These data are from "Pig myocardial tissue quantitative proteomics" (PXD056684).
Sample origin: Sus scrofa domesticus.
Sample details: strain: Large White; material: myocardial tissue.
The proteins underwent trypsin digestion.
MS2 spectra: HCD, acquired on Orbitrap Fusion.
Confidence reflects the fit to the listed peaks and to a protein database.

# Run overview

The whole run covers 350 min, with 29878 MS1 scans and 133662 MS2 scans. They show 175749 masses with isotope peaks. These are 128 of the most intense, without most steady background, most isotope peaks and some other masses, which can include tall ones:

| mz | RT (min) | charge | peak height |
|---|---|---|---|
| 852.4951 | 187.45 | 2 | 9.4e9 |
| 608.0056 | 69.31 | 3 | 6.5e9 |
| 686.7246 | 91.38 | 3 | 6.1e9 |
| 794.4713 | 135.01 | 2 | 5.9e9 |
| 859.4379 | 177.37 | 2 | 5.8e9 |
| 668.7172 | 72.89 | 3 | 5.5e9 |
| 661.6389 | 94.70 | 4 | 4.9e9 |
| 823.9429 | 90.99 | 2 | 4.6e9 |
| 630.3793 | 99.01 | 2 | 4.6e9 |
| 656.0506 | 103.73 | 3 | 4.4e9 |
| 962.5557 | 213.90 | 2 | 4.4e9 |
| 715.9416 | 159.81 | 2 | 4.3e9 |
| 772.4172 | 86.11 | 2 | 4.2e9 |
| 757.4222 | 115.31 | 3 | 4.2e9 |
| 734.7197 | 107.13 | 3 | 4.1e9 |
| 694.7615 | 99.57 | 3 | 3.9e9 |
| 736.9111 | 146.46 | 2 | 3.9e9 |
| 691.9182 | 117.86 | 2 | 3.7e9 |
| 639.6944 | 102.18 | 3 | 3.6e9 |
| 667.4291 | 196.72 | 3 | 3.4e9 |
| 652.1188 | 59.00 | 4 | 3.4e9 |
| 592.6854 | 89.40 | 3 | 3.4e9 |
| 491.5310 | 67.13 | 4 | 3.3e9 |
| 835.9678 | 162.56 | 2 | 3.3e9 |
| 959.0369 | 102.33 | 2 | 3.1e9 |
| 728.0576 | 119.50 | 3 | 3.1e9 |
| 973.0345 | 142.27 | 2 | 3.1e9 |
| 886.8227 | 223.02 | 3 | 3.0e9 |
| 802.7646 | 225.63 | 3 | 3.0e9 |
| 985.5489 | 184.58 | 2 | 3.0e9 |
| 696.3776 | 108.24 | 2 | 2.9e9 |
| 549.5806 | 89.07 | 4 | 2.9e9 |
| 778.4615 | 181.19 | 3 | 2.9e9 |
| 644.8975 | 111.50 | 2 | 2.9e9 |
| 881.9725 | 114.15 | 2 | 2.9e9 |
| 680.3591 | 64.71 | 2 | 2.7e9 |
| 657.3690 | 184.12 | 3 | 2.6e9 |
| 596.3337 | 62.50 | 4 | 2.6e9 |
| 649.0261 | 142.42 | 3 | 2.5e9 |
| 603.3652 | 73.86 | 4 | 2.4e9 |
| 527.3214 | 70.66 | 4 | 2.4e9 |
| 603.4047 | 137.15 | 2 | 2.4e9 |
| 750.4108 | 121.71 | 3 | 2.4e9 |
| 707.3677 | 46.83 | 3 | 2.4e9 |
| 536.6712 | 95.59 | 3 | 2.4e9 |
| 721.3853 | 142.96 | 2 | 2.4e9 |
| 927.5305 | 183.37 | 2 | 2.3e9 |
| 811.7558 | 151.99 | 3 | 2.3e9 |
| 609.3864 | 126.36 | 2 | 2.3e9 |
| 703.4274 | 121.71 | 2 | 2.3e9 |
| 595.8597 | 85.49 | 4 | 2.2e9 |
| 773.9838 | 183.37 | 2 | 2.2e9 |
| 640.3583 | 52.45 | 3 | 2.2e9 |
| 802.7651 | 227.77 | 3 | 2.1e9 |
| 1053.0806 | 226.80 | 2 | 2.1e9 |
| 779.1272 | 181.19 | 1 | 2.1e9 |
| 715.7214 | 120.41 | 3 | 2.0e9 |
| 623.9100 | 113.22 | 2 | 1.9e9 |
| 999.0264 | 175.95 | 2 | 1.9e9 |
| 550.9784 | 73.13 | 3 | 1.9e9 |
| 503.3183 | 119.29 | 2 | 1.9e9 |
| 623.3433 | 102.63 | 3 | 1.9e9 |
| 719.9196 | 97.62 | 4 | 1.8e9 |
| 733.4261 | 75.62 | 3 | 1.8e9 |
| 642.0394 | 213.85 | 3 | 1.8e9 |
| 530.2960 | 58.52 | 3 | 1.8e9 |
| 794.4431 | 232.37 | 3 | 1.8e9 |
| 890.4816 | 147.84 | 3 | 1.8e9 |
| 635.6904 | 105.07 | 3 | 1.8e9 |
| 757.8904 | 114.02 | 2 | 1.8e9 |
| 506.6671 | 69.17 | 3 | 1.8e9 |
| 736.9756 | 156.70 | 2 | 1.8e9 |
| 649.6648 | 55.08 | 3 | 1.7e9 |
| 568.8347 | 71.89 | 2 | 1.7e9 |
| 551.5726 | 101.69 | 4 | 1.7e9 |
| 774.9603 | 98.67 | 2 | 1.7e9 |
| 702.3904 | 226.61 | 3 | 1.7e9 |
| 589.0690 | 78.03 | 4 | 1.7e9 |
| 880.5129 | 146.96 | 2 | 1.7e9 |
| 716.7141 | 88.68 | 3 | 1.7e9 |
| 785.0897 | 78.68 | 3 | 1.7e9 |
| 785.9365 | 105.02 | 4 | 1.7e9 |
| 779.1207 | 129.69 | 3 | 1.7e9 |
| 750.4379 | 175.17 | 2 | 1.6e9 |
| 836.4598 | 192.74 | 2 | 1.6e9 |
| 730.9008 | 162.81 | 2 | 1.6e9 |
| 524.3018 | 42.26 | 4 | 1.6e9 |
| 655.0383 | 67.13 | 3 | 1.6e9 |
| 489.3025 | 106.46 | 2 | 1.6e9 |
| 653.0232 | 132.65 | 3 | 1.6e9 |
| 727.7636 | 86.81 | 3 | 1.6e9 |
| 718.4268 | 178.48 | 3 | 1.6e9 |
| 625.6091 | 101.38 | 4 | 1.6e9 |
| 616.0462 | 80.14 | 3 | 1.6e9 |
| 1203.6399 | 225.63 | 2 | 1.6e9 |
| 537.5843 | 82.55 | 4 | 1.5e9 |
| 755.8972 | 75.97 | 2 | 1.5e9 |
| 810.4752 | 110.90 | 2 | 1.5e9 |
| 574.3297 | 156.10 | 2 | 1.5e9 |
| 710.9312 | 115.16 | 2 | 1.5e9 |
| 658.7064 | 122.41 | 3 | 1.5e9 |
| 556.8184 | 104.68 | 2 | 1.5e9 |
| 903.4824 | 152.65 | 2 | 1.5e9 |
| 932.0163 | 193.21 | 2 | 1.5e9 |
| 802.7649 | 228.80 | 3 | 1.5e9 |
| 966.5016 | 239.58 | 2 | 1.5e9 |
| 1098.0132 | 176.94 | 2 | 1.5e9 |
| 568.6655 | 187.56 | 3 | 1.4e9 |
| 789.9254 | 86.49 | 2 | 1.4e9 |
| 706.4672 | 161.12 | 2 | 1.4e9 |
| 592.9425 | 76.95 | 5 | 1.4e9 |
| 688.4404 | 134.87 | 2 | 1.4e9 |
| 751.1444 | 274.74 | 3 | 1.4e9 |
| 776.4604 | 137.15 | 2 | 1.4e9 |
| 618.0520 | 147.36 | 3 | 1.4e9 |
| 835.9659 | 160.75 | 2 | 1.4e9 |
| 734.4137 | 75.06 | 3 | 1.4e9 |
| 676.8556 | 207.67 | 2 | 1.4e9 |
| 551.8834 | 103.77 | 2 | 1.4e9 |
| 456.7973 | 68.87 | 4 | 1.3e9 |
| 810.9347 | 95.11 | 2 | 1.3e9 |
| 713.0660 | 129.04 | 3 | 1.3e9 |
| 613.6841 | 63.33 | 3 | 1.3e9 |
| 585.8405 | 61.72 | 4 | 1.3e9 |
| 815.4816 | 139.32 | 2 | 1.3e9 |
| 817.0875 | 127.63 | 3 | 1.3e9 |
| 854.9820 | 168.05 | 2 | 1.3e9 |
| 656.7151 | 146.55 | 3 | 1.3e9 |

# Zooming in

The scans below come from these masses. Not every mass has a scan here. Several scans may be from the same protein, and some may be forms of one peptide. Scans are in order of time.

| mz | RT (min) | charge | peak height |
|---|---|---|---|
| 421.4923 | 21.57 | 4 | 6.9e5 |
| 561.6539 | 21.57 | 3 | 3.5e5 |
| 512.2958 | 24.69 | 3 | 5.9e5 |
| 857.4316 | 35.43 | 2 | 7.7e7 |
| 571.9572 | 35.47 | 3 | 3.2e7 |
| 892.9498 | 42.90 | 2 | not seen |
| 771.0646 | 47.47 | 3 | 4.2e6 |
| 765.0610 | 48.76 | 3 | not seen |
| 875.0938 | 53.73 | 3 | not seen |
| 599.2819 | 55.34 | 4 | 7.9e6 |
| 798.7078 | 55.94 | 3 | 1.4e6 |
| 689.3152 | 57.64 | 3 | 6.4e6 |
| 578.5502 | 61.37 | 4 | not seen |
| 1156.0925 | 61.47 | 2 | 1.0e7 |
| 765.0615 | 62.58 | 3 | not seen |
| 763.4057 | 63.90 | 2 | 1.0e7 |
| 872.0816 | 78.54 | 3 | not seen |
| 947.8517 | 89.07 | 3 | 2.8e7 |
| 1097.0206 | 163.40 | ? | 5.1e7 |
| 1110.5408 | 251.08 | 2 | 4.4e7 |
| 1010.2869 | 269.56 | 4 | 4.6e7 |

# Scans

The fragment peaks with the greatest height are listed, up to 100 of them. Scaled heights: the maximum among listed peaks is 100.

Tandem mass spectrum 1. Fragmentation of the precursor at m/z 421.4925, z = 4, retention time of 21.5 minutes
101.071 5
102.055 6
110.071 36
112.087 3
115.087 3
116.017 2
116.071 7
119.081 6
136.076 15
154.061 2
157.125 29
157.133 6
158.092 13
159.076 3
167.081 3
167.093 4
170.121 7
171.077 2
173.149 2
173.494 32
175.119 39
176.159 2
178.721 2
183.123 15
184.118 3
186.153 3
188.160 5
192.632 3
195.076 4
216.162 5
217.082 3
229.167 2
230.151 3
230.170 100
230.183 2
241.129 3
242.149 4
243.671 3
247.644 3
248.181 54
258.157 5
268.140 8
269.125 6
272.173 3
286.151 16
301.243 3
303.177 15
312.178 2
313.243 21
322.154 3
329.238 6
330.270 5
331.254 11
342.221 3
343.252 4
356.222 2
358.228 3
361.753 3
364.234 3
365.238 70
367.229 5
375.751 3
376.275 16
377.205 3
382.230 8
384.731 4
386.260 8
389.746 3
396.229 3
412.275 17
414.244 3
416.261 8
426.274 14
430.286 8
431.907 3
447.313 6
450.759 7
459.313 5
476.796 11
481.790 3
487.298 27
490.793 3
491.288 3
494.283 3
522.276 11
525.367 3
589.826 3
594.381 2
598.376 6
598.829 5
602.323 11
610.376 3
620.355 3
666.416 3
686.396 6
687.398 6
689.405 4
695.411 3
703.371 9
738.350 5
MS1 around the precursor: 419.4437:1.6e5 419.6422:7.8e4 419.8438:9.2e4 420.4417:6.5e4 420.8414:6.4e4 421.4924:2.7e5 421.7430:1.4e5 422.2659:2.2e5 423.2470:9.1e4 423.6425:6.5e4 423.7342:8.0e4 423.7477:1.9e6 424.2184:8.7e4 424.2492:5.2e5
Ions assigned: y1 175.12, y2 303.18, y3 416.26, y4 487.30, y5 602.32, y6 703.37, b3^2+ 426.27, b4^2+ 490.79, b6^2+ 598.83, y1-NH3 158.09, y2-NH3 286.15, b4-H2O^2+ 481.79, b6-H2O^2+ 589.83, imm Q 101.07, imm E 102.06, imm R-NH3 112.09, imm Y 136.08, cleaved tag 230.17
Sequence: (tmt)-TK(tmt)YETDAIQR - 0.99
From: Myosin-7 (MYH7, P79293) (or a close relative)

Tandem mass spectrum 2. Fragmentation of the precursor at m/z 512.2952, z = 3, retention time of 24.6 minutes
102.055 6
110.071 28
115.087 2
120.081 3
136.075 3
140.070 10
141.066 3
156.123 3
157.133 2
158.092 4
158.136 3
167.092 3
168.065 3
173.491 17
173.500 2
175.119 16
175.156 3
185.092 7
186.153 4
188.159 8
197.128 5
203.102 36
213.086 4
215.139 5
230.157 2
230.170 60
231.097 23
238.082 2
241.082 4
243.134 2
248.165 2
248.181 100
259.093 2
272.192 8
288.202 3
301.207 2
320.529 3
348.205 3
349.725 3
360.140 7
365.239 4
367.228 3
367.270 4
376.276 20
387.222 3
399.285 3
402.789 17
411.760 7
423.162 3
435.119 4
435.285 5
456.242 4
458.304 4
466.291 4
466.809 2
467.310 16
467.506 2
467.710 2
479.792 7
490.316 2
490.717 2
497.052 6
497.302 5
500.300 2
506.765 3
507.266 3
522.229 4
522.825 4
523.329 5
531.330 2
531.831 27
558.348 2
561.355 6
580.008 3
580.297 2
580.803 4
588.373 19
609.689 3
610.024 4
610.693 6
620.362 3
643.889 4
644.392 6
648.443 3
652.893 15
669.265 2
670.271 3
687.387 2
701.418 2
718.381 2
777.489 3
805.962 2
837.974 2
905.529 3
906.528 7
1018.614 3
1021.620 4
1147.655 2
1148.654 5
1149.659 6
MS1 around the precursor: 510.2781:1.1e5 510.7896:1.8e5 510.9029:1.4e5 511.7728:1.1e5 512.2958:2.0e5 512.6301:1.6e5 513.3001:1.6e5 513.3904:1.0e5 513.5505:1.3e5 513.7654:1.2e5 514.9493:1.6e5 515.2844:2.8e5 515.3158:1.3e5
Ions assigned: y1 376.28, y2^2+ 367.27, y3^2+ 402.79, y4^2+ 467.31, y5^2+ 531.83, y6^2+ 588.37, y7^2+ 652.89, b2 231.10, b3 360.14, y4-H2O^2+ 458.30, y5-H2O^2+ 522.83, y7-H2O^2+ 643.89, b2-H2O 213.09, a2 203.10, internal EAK(tmt) 558.35, internal EEAK(tmt) 687.39, imm E 102.06, cleaved tag 230.17, y7-H2O^2+ M+1 644.39
Sequence: TEELEEAK(tmt)K(tmt) - 0.99
From: Myosin-7 (MYH7, P79293) (or a close relative)

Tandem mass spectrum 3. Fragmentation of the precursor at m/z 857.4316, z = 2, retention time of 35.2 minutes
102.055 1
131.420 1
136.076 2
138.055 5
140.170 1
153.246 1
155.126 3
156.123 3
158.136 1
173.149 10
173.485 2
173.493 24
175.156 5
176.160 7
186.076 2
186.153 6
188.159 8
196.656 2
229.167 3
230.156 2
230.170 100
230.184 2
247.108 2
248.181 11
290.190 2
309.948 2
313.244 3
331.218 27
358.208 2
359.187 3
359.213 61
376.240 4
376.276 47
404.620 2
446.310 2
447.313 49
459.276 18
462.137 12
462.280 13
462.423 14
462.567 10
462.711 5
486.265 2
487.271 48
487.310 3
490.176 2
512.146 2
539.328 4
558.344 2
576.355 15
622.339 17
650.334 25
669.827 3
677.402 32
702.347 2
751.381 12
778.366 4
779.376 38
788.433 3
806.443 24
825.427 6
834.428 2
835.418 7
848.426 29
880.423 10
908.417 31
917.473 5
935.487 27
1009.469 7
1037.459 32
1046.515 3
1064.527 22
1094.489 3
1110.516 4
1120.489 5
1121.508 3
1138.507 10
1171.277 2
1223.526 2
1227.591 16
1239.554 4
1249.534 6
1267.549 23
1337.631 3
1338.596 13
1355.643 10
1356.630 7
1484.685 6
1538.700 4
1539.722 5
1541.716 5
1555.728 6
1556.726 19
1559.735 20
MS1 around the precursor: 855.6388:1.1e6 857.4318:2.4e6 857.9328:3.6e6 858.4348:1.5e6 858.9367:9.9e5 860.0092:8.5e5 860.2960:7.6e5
Ions assigned: y1 376.28, y2 447.31, y3 576.36, y4 677.40, y5 806.44, y6 935.49, y7 1064.53, y8 1227.59, y9 1355.64, b1 359.21, b2 487.27, b3 650.33, b4 779.38, b5 908.42, b6 1037.46, b7 1138.51, b8 1267.55, b9 1338.60, y3-H2O 558.34, y5-H2O 788.43, y6-H2O 917.47, y7-H2O 1046.52, y9-H2O 1337.63, b7-H2O 1120.49, b8-H2O 1249.53, a1 331.22, a2 459.28, a3 622.34, a4 751.38, a5 880.42, a6 1009.47, a7 1110.52, a8 1239.55, parent-H2O^2+ 848.43, imm E 102.06, imm Y 136.08, cleaved tag 230.17
Sequence: (tmt)-EQYEEETEAK(tmt) - 0.99
From: Myosin-7 (MYH7, P79293)

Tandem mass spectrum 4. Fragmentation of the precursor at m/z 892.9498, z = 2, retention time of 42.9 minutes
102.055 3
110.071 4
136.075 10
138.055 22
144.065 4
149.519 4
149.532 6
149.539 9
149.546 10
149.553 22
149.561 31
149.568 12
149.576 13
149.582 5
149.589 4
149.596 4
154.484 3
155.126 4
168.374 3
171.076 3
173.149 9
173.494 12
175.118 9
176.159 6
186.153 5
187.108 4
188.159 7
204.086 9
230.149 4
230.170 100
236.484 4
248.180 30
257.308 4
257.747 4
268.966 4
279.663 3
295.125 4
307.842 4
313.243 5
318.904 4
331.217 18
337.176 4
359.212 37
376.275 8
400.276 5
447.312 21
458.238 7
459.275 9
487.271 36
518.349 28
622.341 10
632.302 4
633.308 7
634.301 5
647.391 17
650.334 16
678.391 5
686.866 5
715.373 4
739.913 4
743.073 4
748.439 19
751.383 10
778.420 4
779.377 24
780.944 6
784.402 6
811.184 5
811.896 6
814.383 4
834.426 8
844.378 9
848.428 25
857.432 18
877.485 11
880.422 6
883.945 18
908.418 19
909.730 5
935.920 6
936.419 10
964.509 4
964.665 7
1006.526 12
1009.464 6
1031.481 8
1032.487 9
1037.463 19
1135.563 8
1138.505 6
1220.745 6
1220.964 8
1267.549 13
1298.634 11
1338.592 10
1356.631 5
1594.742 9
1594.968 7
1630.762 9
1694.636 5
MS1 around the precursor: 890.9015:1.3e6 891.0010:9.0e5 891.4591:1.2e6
Compared with scan 3, this peptide measures about 71.04 Da heavier. Recurring here: that scan's b2, b3, b4, b5, b6, b7, b8 and b9. Shifted by that mass: scan 3's y1 to 447.31 (y2 here), y2 to 518.35 (y3 here), y3 to 647.39 (y4 here), y4 to 748.44 (y5 here), y5 to 877.49 (y6 here).
Ions assigned: y2 447.31, y3 518.35, y4 647.39, y5 748.44, y6 877.49, y7 1006.53, y8 1135.56, y9 1298.63, b1 359.21, b2 487.27, b3 650.33, b4 779.38, b5 908.42, b6 1037.46, b7 1138.51, b8 1267.55, b9 1338.59, b10^2+ 848.43, b3-NH3 633.31, a1 331.22, a2 459.28, a3 622.34, a4 751.38, a5 880.42, a6 1009.46, parent-H2O^2+ 883.95, imm E 102.06, imm Y 136.08, cleaved tag 230.17
Sequence: (tmt)-EQYEEETEAK(tmt)A - 0.99
From: Myosin-7 (MYH7, P79293)

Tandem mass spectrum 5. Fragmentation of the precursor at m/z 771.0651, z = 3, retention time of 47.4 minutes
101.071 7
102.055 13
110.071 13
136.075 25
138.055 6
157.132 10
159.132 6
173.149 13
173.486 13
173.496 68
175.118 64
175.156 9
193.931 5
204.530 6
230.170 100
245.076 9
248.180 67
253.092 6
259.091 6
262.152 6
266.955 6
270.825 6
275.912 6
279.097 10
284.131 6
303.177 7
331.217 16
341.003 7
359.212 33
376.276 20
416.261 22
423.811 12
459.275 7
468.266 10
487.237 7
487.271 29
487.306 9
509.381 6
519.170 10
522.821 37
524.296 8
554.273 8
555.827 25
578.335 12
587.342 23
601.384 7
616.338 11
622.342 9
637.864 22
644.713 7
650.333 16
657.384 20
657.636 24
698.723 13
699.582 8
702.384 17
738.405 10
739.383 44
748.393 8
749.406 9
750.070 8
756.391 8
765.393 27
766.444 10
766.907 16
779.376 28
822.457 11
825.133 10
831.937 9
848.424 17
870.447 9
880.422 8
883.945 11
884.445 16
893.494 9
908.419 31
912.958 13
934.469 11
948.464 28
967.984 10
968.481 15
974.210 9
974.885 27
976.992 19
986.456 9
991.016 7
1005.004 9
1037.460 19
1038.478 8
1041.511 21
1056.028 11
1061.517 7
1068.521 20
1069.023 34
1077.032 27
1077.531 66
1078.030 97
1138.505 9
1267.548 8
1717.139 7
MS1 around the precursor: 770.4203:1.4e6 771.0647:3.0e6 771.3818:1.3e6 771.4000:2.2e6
Against scan 4, this peptide measures about 526.29 Da heavier. Shared peaks include that scan's b2, b3, b4, b5, b6, b7, b8 and b10^2+.
Ions assigned: y1 175.12, y2 303.18, y3 416.26, y5 616.34, y6^2+ 487.31, y7^2+ 522.82, y8^2+ 587.34, y9^2+ 637.86, y10^2+ 702.38, y11^2+ 766.91, y13^2+ 912.96, y14^2+ 976.99, b1 359.21, b2 487.27, b3 650.33, b4 779.38, b5 908.42, b6 1037.46, b7 1138.51, b8 1267.55, b10^2+ 848.42, b11^2+ 883.95, b12^2+ 948.46, b13^2+ 1005.00, y8-H2O^2+ 578.34, y14-H2O^2+ 967.98, y14-NH3^2+ 968.48, a1 331.22, a2 459.28, a3 622.34, a5 880.42, parent-NH3^3+ 765.39, imm Q 101.07, imm E 102.06, imm Y 136.08, cleaved tag 230.17, b11^2+ M+1 884.45
Sequence: (tmt)-EQYEEETEAK(tmt)AELQR - 0.99
From: Myosin-7 (MYH7, P79293)

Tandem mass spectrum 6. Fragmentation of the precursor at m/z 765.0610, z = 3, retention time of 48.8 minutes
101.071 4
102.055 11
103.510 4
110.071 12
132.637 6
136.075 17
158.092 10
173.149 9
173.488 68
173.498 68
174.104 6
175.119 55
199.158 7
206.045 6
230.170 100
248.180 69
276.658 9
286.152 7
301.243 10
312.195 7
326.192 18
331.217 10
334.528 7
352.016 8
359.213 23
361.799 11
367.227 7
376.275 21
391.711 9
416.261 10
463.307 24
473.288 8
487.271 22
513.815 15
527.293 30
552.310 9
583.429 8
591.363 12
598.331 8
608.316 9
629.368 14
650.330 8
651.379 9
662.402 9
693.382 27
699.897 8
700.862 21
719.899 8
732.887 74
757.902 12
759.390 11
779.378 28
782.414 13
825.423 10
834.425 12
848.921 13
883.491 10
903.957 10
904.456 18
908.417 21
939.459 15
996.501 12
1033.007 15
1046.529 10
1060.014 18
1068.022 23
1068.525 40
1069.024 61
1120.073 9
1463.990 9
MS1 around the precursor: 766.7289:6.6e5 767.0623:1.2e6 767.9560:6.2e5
Compared with scan 5, the neutral mass is about 18.01 Da lighter. Shared peaks include that scan's b1, b2, b3, b4, b5, y1 and y3. Shifted by that mass, divided by the ion's charge: scan 5's b12^2+ to 939.46, y5 to 598.33, y7^2+ to 513.82, y10^2+ to 693.38, y11^2+ to 757.90.
Ions assigned: y1 175.12, y3 416.26, y4 527.29, y5 598.33, y7^2+ 513.82, y10^2+ 693.38, y11^2+ 757.90, y13^2+ 903.96, b1 359.21, b2 487.27, b3 650.33, b4 779.38, b5 908.42, b12^2+ 939.46, y1-NH3 158.09, y2-NH3 286.15, a1 331.22, parent-NH3^3+ 759.39, imm Q 101.07, imm E 102.06, imm Y 136.08, cleaved tag 230.17, y13^2+ M+1 904.46
Sequence: (tmt)-EQYEEETEAK(tmt)AE(-h2o)LQR - 0.90
From: Myosin-7 (MYH7, P79293)

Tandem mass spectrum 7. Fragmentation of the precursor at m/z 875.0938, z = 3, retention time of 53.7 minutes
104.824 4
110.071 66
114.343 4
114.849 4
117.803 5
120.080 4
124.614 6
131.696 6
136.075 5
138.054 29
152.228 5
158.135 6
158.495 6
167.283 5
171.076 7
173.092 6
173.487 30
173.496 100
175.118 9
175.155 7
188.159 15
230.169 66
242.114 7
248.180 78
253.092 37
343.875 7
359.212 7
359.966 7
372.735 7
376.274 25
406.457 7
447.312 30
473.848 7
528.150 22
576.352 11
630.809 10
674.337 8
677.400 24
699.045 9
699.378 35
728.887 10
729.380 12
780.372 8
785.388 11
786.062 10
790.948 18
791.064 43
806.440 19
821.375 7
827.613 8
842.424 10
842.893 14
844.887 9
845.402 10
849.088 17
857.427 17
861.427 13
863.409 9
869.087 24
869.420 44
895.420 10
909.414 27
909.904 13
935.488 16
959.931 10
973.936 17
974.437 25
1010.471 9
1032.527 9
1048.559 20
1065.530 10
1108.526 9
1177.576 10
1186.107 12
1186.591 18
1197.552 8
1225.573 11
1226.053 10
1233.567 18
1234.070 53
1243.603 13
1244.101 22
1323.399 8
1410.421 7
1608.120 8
Compared with scan 3, this peptide measures about 909.41 Da heavier. The peaks in common include that scan's y1, y2, y3, y4, y5 and y6.
Ions assigned: y1 376.27, y2 447.31, y3 576.35, y4 677.40, y5 806.44, y6 935.49, b10^2+ 780.37, b11^2+ 844.89, b12^2+ 909.41, b13^2+ 973.94, parent-H2O^3+ 869.09, parent-NH3^3+ 869.42, imm H 110.07, imm Y 136.08, cleaved tag 230.17, b13^2+ M+1 974.44
Sequence: (tmt)-HDC(cam)DLLREQYEEETEAK(tmt) - 0.90
From: Myosin-7 (MYH7, P79293)

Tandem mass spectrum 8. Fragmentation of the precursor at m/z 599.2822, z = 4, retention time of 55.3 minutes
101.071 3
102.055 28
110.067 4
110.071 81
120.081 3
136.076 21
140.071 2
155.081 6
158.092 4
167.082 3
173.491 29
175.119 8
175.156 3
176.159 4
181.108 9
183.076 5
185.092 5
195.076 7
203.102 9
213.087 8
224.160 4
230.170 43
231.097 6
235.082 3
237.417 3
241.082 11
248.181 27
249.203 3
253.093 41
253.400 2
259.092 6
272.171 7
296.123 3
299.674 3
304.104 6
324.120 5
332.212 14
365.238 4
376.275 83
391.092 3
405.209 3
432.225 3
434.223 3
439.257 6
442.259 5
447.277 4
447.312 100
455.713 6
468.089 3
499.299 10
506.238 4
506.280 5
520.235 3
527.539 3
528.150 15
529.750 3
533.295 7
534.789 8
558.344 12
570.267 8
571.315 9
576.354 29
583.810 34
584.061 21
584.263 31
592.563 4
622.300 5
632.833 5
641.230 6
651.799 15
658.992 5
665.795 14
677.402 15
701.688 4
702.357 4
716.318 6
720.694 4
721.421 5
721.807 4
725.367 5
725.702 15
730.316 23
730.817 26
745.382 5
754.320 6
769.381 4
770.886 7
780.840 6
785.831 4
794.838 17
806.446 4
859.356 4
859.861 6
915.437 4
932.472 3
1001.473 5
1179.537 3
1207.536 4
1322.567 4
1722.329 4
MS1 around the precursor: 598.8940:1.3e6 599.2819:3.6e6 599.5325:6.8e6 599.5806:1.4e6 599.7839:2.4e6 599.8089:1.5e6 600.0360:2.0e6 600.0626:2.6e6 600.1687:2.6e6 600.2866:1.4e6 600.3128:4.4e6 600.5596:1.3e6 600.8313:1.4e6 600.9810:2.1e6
Against scan 7, this peptide measures about 229.16 Da lighter. The peaks in common include that scan's y1, y2, y3, y4 and y5. Moved by the same mass, divided by the ion's charge: that scan's b10^2+ to 665.80, b11^2+ to 730.32, b12^2+ to 794.84, b13^2+ to 859.36.
Ions assigned: y1 376.28, y2 447.31, y2^2+ 224.16, y3 576.35, y4 677.40, y5 806.45, b2 253.09, b4 528.15, b5 641.23, b6 754.32, b7^2+ 455.71, b8^2+ 520.24, b9^2+ 584.26, b10^2+ 665.80, b11^2+ 730.32, b12^2+ 794.84, b13^2+ 859.36, y3-H2O 558.34, b2-H2O 235.08, b11-NH3^2+ 721.81, b12-H2O^2+ 785.83, internal ET-CO 203.10, internal ET-H2O 213.09, internal ET 231.10, internal EE-H2O 241.08, internal EE 259.09, internal DC(cam)D 391.09, imm Q 101.07, imm E 102.06, imm H 110.07, imm Y 136.08, cleaved tag 230.17, b11^2+ M+1 730.82, b13^2+ M+1 859.86
Sequence: HDC(cam)DLLREQYEEETEAK(tmt) - 0.99
From: Myosin-7 (MYH7, P79293)

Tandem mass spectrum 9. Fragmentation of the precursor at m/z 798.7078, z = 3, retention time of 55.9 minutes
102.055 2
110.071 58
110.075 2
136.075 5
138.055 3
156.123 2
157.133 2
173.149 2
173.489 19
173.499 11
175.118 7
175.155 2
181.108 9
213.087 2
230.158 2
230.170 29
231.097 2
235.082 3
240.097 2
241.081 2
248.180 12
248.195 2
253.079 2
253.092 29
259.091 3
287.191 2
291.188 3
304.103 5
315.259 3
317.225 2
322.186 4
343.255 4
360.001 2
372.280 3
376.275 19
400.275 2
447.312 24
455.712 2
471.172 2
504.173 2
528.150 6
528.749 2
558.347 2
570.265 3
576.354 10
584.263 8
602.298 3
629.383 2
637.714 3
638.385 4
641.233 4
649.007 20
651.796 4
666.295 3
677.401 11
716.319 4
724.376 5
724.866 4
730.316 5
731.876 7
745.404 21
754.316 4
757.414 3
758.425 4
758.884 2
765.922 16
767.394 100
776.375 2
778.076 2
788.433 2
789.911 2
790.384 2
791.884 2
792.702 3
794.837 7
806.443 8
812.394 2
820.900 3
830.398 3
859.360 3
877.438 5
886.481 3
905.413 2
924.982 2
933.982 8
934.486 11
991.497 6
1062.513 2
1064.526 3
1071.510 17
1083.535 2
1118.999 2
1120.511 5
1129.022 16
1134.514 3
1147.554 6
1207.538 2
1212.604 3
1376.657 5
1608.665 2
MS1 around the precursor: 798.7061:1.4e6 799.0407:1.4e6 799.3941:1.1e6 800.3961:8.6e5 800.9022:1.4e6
The same neutral mass as scan 8, in a different charge state. Shared peaks include scan 8's b11^2+, b12^2+, b13^2+, y1, y2, y3, y4 and y5.
Ions assigned: y1 376.28, y2 447.31, y3 576.35, y4 677.40, y5 806.44, y7 1064.53, y11^2+ 820.90, y12^2+ 877.44, y13^2+ 933.98, y14^2+ 991.50, y15^2+ 1071.51, y16^2+ 1129.02, b2 253.09, b4 528.15, b5 641.23, b6 754.32, b7^2+ 455.71, b9^2+ 584.26, b11^2+ 730.32, b12^2+ 794.84, b13^2+ 859.36, y3-H2O 558.35, y5-H2O 788.43, y11-NH3^2+ 812.39, y13-H2O^2+ 924.98, y15-H2O^2+ 1062.51, y16-NH3^2+ 1120.51, b2-H2O 235.08, parent-H2O^3+ 792.70, internal ET-H2O 213.09, internal ET 231.10, internal EE-H2O 241.08, internal EE 259.09, internal DC(cam)DL 504.17, imm E 102.06, imm H 110.07, imm Y 136.08, cleaved tag 230.17, y13^2+ M+1 934.49
Sequence: HDC(cam)DLLREQYEEETEAK(tmt) - 0.99
From: Myosin-7 (MYH7, P79293)

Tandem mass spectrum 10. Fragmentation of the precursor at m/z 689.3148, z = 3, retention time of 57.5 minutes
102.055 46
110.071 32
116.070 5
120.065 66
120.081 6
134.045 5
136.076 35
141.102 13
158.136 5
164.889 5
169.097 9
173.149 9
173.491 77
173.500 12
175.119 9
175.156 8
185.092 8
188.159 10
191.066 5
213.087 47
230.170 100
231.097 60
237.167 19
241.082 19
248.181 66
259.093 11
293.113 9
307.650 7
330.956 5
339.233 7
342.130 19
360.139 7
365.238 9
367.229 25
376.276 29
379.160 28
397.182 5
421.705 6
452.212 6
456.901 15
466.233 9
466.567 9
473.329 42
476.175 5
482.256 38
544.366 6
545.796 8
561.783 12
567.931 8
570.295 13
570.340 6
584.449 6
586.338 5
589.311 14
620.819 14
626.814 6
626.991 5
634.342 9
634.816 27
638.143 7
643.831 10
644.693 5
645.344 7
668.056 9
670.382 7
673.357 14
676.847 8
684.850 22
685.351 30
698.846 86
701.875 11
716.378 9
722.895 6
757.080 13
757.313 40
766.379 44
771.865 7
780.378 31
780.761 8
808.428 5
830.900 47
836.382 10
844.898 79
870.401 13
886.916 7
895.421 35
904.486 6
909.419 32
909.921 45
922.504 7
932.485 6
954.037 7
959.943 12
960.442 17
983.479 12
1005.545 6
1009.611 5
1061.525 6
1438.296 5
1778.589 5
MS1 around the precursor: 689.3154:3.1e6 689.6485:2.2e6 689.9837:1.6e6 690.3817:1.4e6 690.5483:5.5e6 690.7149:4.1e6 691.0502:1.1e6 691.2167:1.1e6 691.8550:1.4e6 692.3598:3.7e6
Relative to scan 7, the neutral mass is about 557.34 Da lighter. The peaks in common include scan 7's b10^2+, b11^2+ and b12^2+. Shifted by that mass: scan 7's y4 to 120.07 (y1 here).
Ions assigned: y1 120.07, b1 367.23, b2 482.26, b4 757.31, b4^2+ 379.16, b5 870.40, b6 983.48, b7^2+ 570.30, b8^2+ 634.82, b9^2+ 698.85, b10^2+ 780.38, b11^2+ 844.90, b12^2+ 909.42, y1-H2O 102.06, y2-H2O 231.10, y3-H2O 360.14, b7-NH3^2+ 561.78, b10-NH3^2+ 771.87, b11-NH3^2+ 836.38, a1 339.23, imm H 110.07, imm Y 136.08, cleaved tag 230.17, b12^2+ M+1 909.92
Sequence: (tmt)-HDC(cam)DLLREQYEEET - 0.99
From: Myosin-7 (MYH7, P79293)

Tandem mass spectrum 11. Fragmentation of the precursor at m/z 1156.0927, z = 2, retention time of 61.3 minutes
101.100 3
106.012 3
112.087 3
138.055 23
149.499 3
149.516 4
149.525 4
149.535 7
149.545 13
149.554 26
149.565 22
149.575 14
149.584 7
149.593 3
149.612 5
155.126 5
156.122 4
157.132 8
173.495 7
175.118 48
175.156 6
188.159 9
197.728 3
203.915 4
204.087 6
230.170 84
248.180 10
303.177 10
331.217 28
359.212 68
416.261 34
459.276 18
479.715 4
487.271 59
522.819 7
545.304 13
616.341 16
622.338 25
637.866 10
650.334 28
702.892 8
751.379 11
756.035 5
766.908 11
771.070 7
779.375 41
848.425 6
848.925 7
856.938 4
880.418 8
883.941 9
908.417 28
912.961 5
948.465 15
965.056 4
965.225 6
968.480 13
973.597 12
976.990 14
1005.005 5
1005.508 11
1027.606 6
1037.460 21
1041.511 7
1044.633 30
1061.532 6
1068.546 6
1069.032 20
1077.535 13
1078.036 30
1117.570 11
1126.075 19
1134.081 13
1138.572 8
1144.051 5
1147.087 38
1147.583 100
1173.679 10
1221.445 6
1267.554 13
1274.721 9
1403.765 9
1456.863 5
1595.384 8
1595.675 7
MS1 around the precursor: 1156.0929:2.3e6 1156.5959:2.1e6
The same neutral mass as scan 5, at another charge, but 14 min later. Shared peaks include scan 5's y2, y3, y5, y7^2+, y9^2+, y11^2+, y13^2+ and y14^2+.
Ions assigned: y1 175.12, y2 303.18, y3 416.26, y4 545.30, y5 616.34, y6 973.60, y7 1044.63, y7^2+ 522.82, y8 1173.68, y9 1274.72, y9^2+ 637.87, y10 1403.77, y11^2+ 766.91, y13^2+ 912.96, y14^2+ 976.99, b1 359.21, b2 487.27, b3 650.33, b4 779.38, b5 908.42, b6 1037.46, b8 1267.55, b10^2+ 848.43, b11^2+ 883.94, b12^2+ 948.47, b13^2+ 1005.01, b14^2+ 1069.03, y7-NH3 1027.61, y14-NH3^2+ 968.48, a1 331.22, a2 459.28, a3 622.34, a4 751.38, a5 880.42, parent-H2O^2+ 1147.09, parent-NH3^2+ 1147.58, imm R-NH3 112.09, cleaved tag 230.17, b10^2+ M+1 848.93, b13^2+ M+1 1005.51
Sequence: (tmt)-EQYEEETEAK(tmt)AELQR - 0.99
From: Myosin-7 (MYH7, P79293)

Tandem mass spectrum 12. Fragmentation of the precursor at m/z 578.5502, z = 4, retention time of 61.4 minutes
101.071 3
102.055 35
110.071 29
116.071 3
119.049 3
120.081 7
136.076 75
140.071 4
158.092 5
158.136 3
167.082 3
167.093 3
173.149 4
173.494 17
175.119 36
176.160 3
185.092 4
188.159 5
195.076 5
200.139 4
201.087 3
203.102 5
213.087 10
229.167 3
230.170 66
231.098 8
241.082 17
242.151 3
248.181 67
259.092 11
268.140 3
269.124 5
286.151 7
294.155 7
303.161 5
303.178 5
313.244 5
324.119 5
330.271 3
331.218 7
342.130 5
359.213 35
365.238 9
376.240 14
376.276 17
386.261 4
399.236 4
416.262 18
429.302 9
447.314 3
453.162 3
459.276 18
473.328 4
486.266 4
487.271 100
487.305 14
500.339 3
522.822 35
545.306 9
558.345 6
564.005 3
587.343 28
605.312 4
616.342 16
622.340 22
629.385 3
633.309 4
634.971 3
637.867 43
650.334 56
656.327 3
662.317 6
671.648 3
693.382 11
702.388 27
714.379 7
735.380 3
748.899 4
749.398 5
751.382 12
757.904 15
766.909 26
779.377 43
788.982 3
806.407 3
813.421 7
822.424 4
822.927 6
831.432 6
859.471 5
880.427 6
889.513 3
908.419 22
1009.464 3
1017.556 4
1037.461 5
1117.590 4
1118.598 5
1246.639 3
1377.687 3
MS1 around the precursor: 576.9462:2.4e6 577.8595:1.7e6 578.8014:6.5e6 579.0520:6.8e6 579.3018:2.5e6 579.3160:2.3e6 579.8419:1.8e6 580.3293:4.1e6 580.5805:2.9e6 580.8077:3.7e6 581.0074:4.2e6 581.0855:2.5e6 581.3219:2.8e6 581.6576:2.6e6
The same neutral mass as scan 11, at another charge and at about the same time. Recurring here: scan 11's y1, y2, y3, y4, y5, y7^2+, y9^2+ and y11^2+.
Ions assigned: y1 175.12, y2 303.18, y3 416.26, y4 545.31, y5 616.34, y6^2+ 487.31, y7^2+ 522.82, y8^2+ 587.34, y9^2+ 637.87, y10^2+ 702.39, y11^2+ 766.91, y12^2+ 831.43, b1 359.21, b2 487.27, b3 650.33, b4 779.38, b5 908.42, b6 1037.46, y1-NH3 158.09, y2-NH3 286.15, y3-NH3 399.24, y10-H2O^2+ 693.38, y11-H2O^2+ 757.90, y12-H2O^2+ 822.42, b3-NH3 633.31, a1 331.22, a2 459.28, a3 622.34, a4 751.38, a5 880.43, a6 1009.46, internal EA 201.09, internal ET-CO 203.10, internal ET-H2O 213.09, internal ET 231.10, internal EE-H2O 241.08, internal LQ 242.15, internal EE 259.09, internal AK(tmt) 429.30, internal AK(tmt)A 500.34, internal EAK(tmt) 558.35, internal EAK(tmt)A 629.39, imm Q 101.07, imm E 102.06, imm Y 136.08, cleaved tag 230.17, y12-H2O^2+ M+1 822.93
Sequence: (tmt)-EQYEEETEAK(tmt)AELQR - 0.99
From: Myosin-7 (MYH7, P79293)

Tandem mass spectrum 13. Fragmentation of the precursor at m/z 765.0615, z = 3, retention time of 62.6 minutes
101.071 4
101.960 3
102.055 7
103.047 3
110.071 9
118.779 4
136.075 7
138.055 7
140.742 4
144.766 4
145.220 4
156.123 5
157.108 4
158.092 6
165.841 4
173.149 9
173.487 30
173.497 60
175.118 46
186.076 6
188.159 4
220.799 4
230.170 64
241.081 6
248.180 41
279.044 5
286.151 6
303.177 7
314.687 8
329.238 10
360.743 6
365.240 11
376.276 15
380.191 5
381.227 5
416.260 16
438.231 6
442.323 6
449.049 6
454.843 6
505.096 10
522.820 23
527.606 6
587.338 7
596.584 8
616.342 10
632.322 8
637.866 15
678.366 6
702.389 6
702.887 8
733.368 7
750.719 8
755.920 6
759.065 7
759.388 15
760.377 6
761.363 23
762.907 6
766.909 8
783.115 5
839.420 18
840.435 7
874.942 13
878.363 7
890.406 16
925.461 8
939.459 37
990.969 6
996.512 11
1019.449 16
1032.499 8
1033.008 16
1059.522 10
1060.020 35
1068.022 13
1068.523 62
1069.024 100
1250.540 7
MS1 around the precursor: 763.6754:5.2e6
Same precursor as scan 6, but 14 min later. A modification may sit on another residue here, which would move the fragments between the two sites. The peaks in common include that scan's b12^2+, y1 and y3.
Ions assigned: y1 175.12, y2 303.18, y3 416.26, y5 616.34, y7^2+ 522.82, y8^2+ 587.34, y9^2+ 637.87, y10^2+ 702.39, y11^2+ 766.91, b3 632.32, b4 761.36, b5 890.41, b6 1019.45, b10^2+ 839.42, b11^2+ 874.94, b12^2+ 939.46, y1-H2O 157.11, y1-NH3 158.09, y2-NH3 286.15, a4 733.37, parent-NH3^3+ 759.39, imm Q 101.07, imm E 102.06, imm Y 136.08, cleaved tag 230.17, y10^2+ M+1 702.89
Sequence: (tmt)-E(-h2o)QYEEETEAK(tmt)AELQR - 0.75; alternatively (tmt)-EQYE(-h2o)EETEAK(tmt)AELQR - 0.10
From: Myosin-7 (MYH7, P79293)

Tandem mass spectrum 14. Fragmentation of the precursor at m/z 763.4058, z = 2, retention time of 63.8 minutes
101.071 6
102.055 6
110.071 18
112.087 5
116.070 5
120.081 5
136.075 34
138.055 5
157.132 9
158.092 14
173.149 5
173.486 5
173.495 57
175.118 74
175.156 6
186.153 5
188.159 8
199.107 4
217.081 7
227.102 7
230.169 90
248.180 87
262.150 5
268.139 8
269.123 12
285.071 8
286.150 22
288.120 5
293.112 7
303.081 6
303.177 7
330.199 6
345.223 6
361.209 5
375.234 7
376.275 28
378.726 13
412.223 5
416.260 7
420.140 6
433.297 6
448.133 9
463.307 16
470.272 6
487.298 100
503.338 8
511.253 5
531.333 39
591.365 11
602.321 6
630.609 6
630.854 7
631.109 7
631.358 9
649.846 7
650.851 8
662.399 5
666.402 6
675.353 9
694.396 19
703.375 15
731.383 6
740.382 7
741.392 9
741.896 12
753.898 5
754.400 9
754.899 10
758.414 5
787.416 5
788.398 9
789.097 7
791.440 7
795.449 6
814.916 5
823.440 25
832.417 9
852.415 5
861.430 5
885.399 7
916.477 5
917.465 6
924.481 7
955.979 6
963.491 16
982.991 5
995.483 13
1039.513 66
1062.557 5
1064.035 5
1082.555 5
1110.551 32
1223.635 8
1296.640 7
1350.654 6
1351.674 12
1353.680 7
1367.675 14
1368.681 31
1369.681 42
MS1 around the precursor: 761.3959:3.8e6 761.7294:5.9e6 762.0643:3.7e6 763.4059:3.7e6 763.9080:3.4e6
Against scan 1, this peptide measures about 157.14 Da lighter. Recurring here: scan 1's y1, y2, y3, y4, y5 and y6.
Ions assigned: y1 175.12, y2 303.18, y3 416.26, y4 487.30, y5 602.32, y6 703.38, y7 832.42, y8 995.48, b2 531.33, b3 694.40, b4 823.44, b5 924.48, b6 1039.51, b7 1110.55, b8 1223.64, y1-NH3 158.09, y2-NH3 286.15, y4-NH3 470.27, b6-H2O^2+ 511.25, a2 503.34, a3 666.40, a4 795.45, a7 1082.56, parent-H2O^2+ 754.40, parent-NH3^2+ 754.90, internal TD 217.08, internal TDA 288.12, internal YE 293.11, imm Q 101.07, imm E 102.06, imm R-NH3 112.09, imm Y 136.08, cleaved tag 230.17
Sequence: (tmt)-TK(lac)YETDAIQR - 0.75
From: Myosin-7 (MYH7, P79293) (or a close relative), if the peptide is right

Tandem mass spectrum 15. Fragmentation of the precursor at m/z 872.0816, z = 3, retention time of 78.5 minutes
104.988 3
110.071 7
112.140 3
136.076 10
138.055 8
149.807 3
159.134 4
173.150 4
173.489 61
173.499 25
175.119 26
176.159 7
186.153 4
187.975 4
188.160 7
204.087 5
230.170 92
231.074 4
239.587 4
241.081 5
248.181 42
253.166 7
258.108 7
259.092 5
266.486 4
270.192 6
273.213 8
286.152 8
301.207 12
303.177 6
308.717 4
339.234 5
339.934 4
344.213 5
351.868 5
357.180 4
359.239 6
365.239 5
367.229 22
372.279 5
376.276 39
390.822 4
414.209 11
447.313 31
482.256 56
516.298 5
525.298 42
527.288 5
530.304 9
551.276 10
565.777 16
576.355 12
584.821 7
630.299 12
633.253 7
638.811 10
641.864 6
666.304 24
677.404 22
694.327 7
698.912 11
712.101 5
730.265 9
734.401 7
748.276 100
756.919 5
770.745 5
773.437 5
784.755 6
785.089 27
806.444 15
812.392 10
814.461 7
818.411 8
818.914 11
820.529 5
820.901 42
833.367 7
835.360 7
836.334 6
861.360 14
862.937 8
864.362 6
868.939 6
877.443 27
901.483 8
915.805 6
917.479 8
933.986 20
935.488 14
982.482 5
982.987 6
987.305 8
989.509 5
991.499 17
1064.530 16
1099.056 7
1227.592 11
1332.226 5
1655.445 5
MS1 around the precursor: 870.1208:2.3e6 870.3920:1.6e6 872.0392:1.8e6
Compared with scan 7, this peptide measures about 9.04 Da lighter. Recurring here: that scan's y1, y2, y3, y4, y5 and y6.
Ions assigned: y1 376.28, y2 447.31, y3 576.36, y4 677.40, y5 806.44, y6 935.49, y7 1064.53, y8 1227.59, y11^2+ 820.90, y12^2+ 877.44, y13^2+ 933.99, y14^2+ 991.50, b1 367.23, b2 482.26, b3 633.25, b4 748.28, b5 861.36, b7^2+ 565.78, b8^2+ 630.30, b9^2+ 694.33, y6-H2O 917.48, y11-NH3^2+ 812.39, y12-NH3^2+ 868.94, y14-NH3^2+ 982.99, b4-H2O 730.27, a1 339.23, a5 833.37, internal EE-H2O 241.08, internal EQ 258.11, internal EE 259.09, internal LR 270.19, internal RE 286.15, internal REQ 414.21, imm H 110.07, imm Y 136.08, cleaved tag 230.17
Sequence: (tmt)-HDC(triox)DLLREQYEEETEAK(tmt) - 0.90
From: Myosin-7 (MYH7, P79293)

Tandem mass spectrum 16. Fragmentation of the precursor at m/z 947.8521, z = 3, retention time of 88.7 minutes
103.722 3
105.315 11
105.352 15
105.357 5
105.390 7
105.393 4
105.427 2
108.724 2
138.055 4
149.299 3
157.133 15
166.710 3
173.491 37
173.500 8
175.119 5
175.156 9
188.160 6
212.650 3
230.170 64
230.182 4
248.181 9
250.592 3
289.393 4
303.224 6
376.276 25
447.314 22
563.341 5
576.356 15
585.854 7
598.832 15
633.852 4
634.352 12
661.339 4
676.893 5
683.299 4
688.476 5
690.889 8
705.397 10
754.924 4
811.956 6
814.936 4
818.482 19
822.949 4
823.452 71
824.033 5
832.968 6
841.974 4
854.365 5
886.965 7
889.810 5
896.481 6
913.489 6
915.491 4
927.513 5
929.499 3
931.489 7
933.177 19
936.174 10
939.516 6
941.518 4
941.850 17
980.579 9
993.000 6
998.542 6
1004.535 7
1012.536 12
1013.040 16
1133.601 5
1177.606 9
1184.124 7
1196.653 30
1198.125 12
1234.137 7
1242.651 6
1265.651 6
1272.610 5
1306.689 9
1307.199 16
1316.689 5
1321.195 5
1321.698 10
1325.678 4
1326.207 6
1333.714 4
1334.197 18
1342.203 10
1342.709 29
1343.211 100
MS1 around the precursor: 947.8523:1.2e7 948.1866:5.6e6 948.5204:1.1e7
Ions assigned: y1 376.28, y2 447.31, y3 576.36, y4 705.40, y5 818.48, y8 1177.61, y9 1333.71, y12^2+ 823.45, y14^2+ 931.49, b2 688.48, b4 980.58, b6 1196.65, b6^2+ 598.83, b7^2+ 634.35, b8^2+ 690.89, b9^2+ 754.92, b10^2+ 832.97, b13^2+ 1012.54, b15^2+ 1133.60, b16^2+ 1198.13, y9-NH3 1316.69, y12-NH3^2+ 814.94, a1 303.22, parent-H2O^3+ 941.85, cleaved tag 230.17, b13^2+ M+1 1013.04
Sequence: (tmt)-TK(tmt)YETDAIQRTEELEEAK(tmt) - 0.99
From: Myosin-7 (MYH7, P79293) (or a close relative)

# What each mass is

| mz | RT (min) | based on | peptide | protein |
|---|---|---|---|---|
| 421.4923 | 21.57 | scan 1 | (tmt)-TK(tmt)YETDAIQR | MYH7 (or a close relative) |
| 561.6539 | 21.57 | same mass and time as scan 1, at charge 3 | (tmt)-TK(tmt)YETDAIQR | MYH7 (or a close relative) |
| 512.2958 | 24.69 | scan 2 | TEELEEAK(tmt)K(tmt) | MYH7 (or a close relative) |
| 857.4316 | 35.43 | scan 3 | (tmt)-EQYEEETEAK(tmt) | MYH7 |
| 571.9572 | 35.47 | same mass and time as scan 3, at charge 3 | (tmt)-EQYEEETEAK(tmt) | MYH7 |
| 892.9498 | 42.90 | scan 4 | (tmt)-EQYEEETEAK(tmt)A | MYH7 |
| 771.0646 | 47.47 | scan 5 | (tmt)-EQYEEETEAK(tmt)AELQR | MYH7 |
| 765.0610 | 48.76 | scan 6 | (tmt)-EQYEEETEAK(tmt)AE(-h2o)LQR | MYH7 |
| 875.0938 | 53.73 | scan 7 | (tmt)-HDC(cam)DLLREQYEEETEAK(tmt) | MYH7 |
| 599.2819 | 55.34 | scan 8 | HDC(cam)DLLREQYEEETEAK(tmt) | MYH7 |
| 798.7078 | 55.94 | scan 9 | HDC(cam)DLLREQYEEETEAK(tmt) | MYH7 |
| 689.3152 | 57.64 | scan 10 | (tmt)-HDC(cam)DLLREQYEEET | MYH7 |
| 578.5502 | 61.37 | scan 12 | (tmt)-EQYEEETEAK(tmt)AELQR | MYH7 |
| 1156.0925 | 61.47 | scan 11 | (tmt)-EQYEEETEAK(tmt)AELQR | MYH7 |
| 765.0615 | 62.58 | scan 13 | (tmt)-E(-h2o)QYEEETEAK(tmt)AELQR (site uncertain) | MYH7 |
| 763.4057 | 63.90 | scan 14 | (tmt)-TK(lac)YETDAIQR (uncertain) | MYH7 (or a close relative), if the peptide is right |
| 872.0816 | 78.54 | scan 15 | (tmt)-HDC(triox)DLLREQYEEETEAK(tmt) | MYH7 |
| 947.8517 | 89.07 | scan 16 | (tmt)-TK(tmt)YETDAIQRTEELEEAK(tmt) | MYH7 (or a close relative) |
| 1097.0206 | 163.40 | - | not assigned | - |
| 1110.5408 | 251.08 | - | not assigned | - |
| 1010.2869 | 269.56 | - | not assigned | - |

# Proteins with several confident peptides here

- Scans 1, 2, 3, 4, 5, 6, 7, 8, 9, 10, 11, 12, 13, 15 and 16: 8 peptides of Myosin-7 (MYH7, P79293). These scans cover residues 1338-1359 and 1373-1391 of its 1935 residues. 3 of the peptides could also come from a close relative. Scan 14 may belong here too.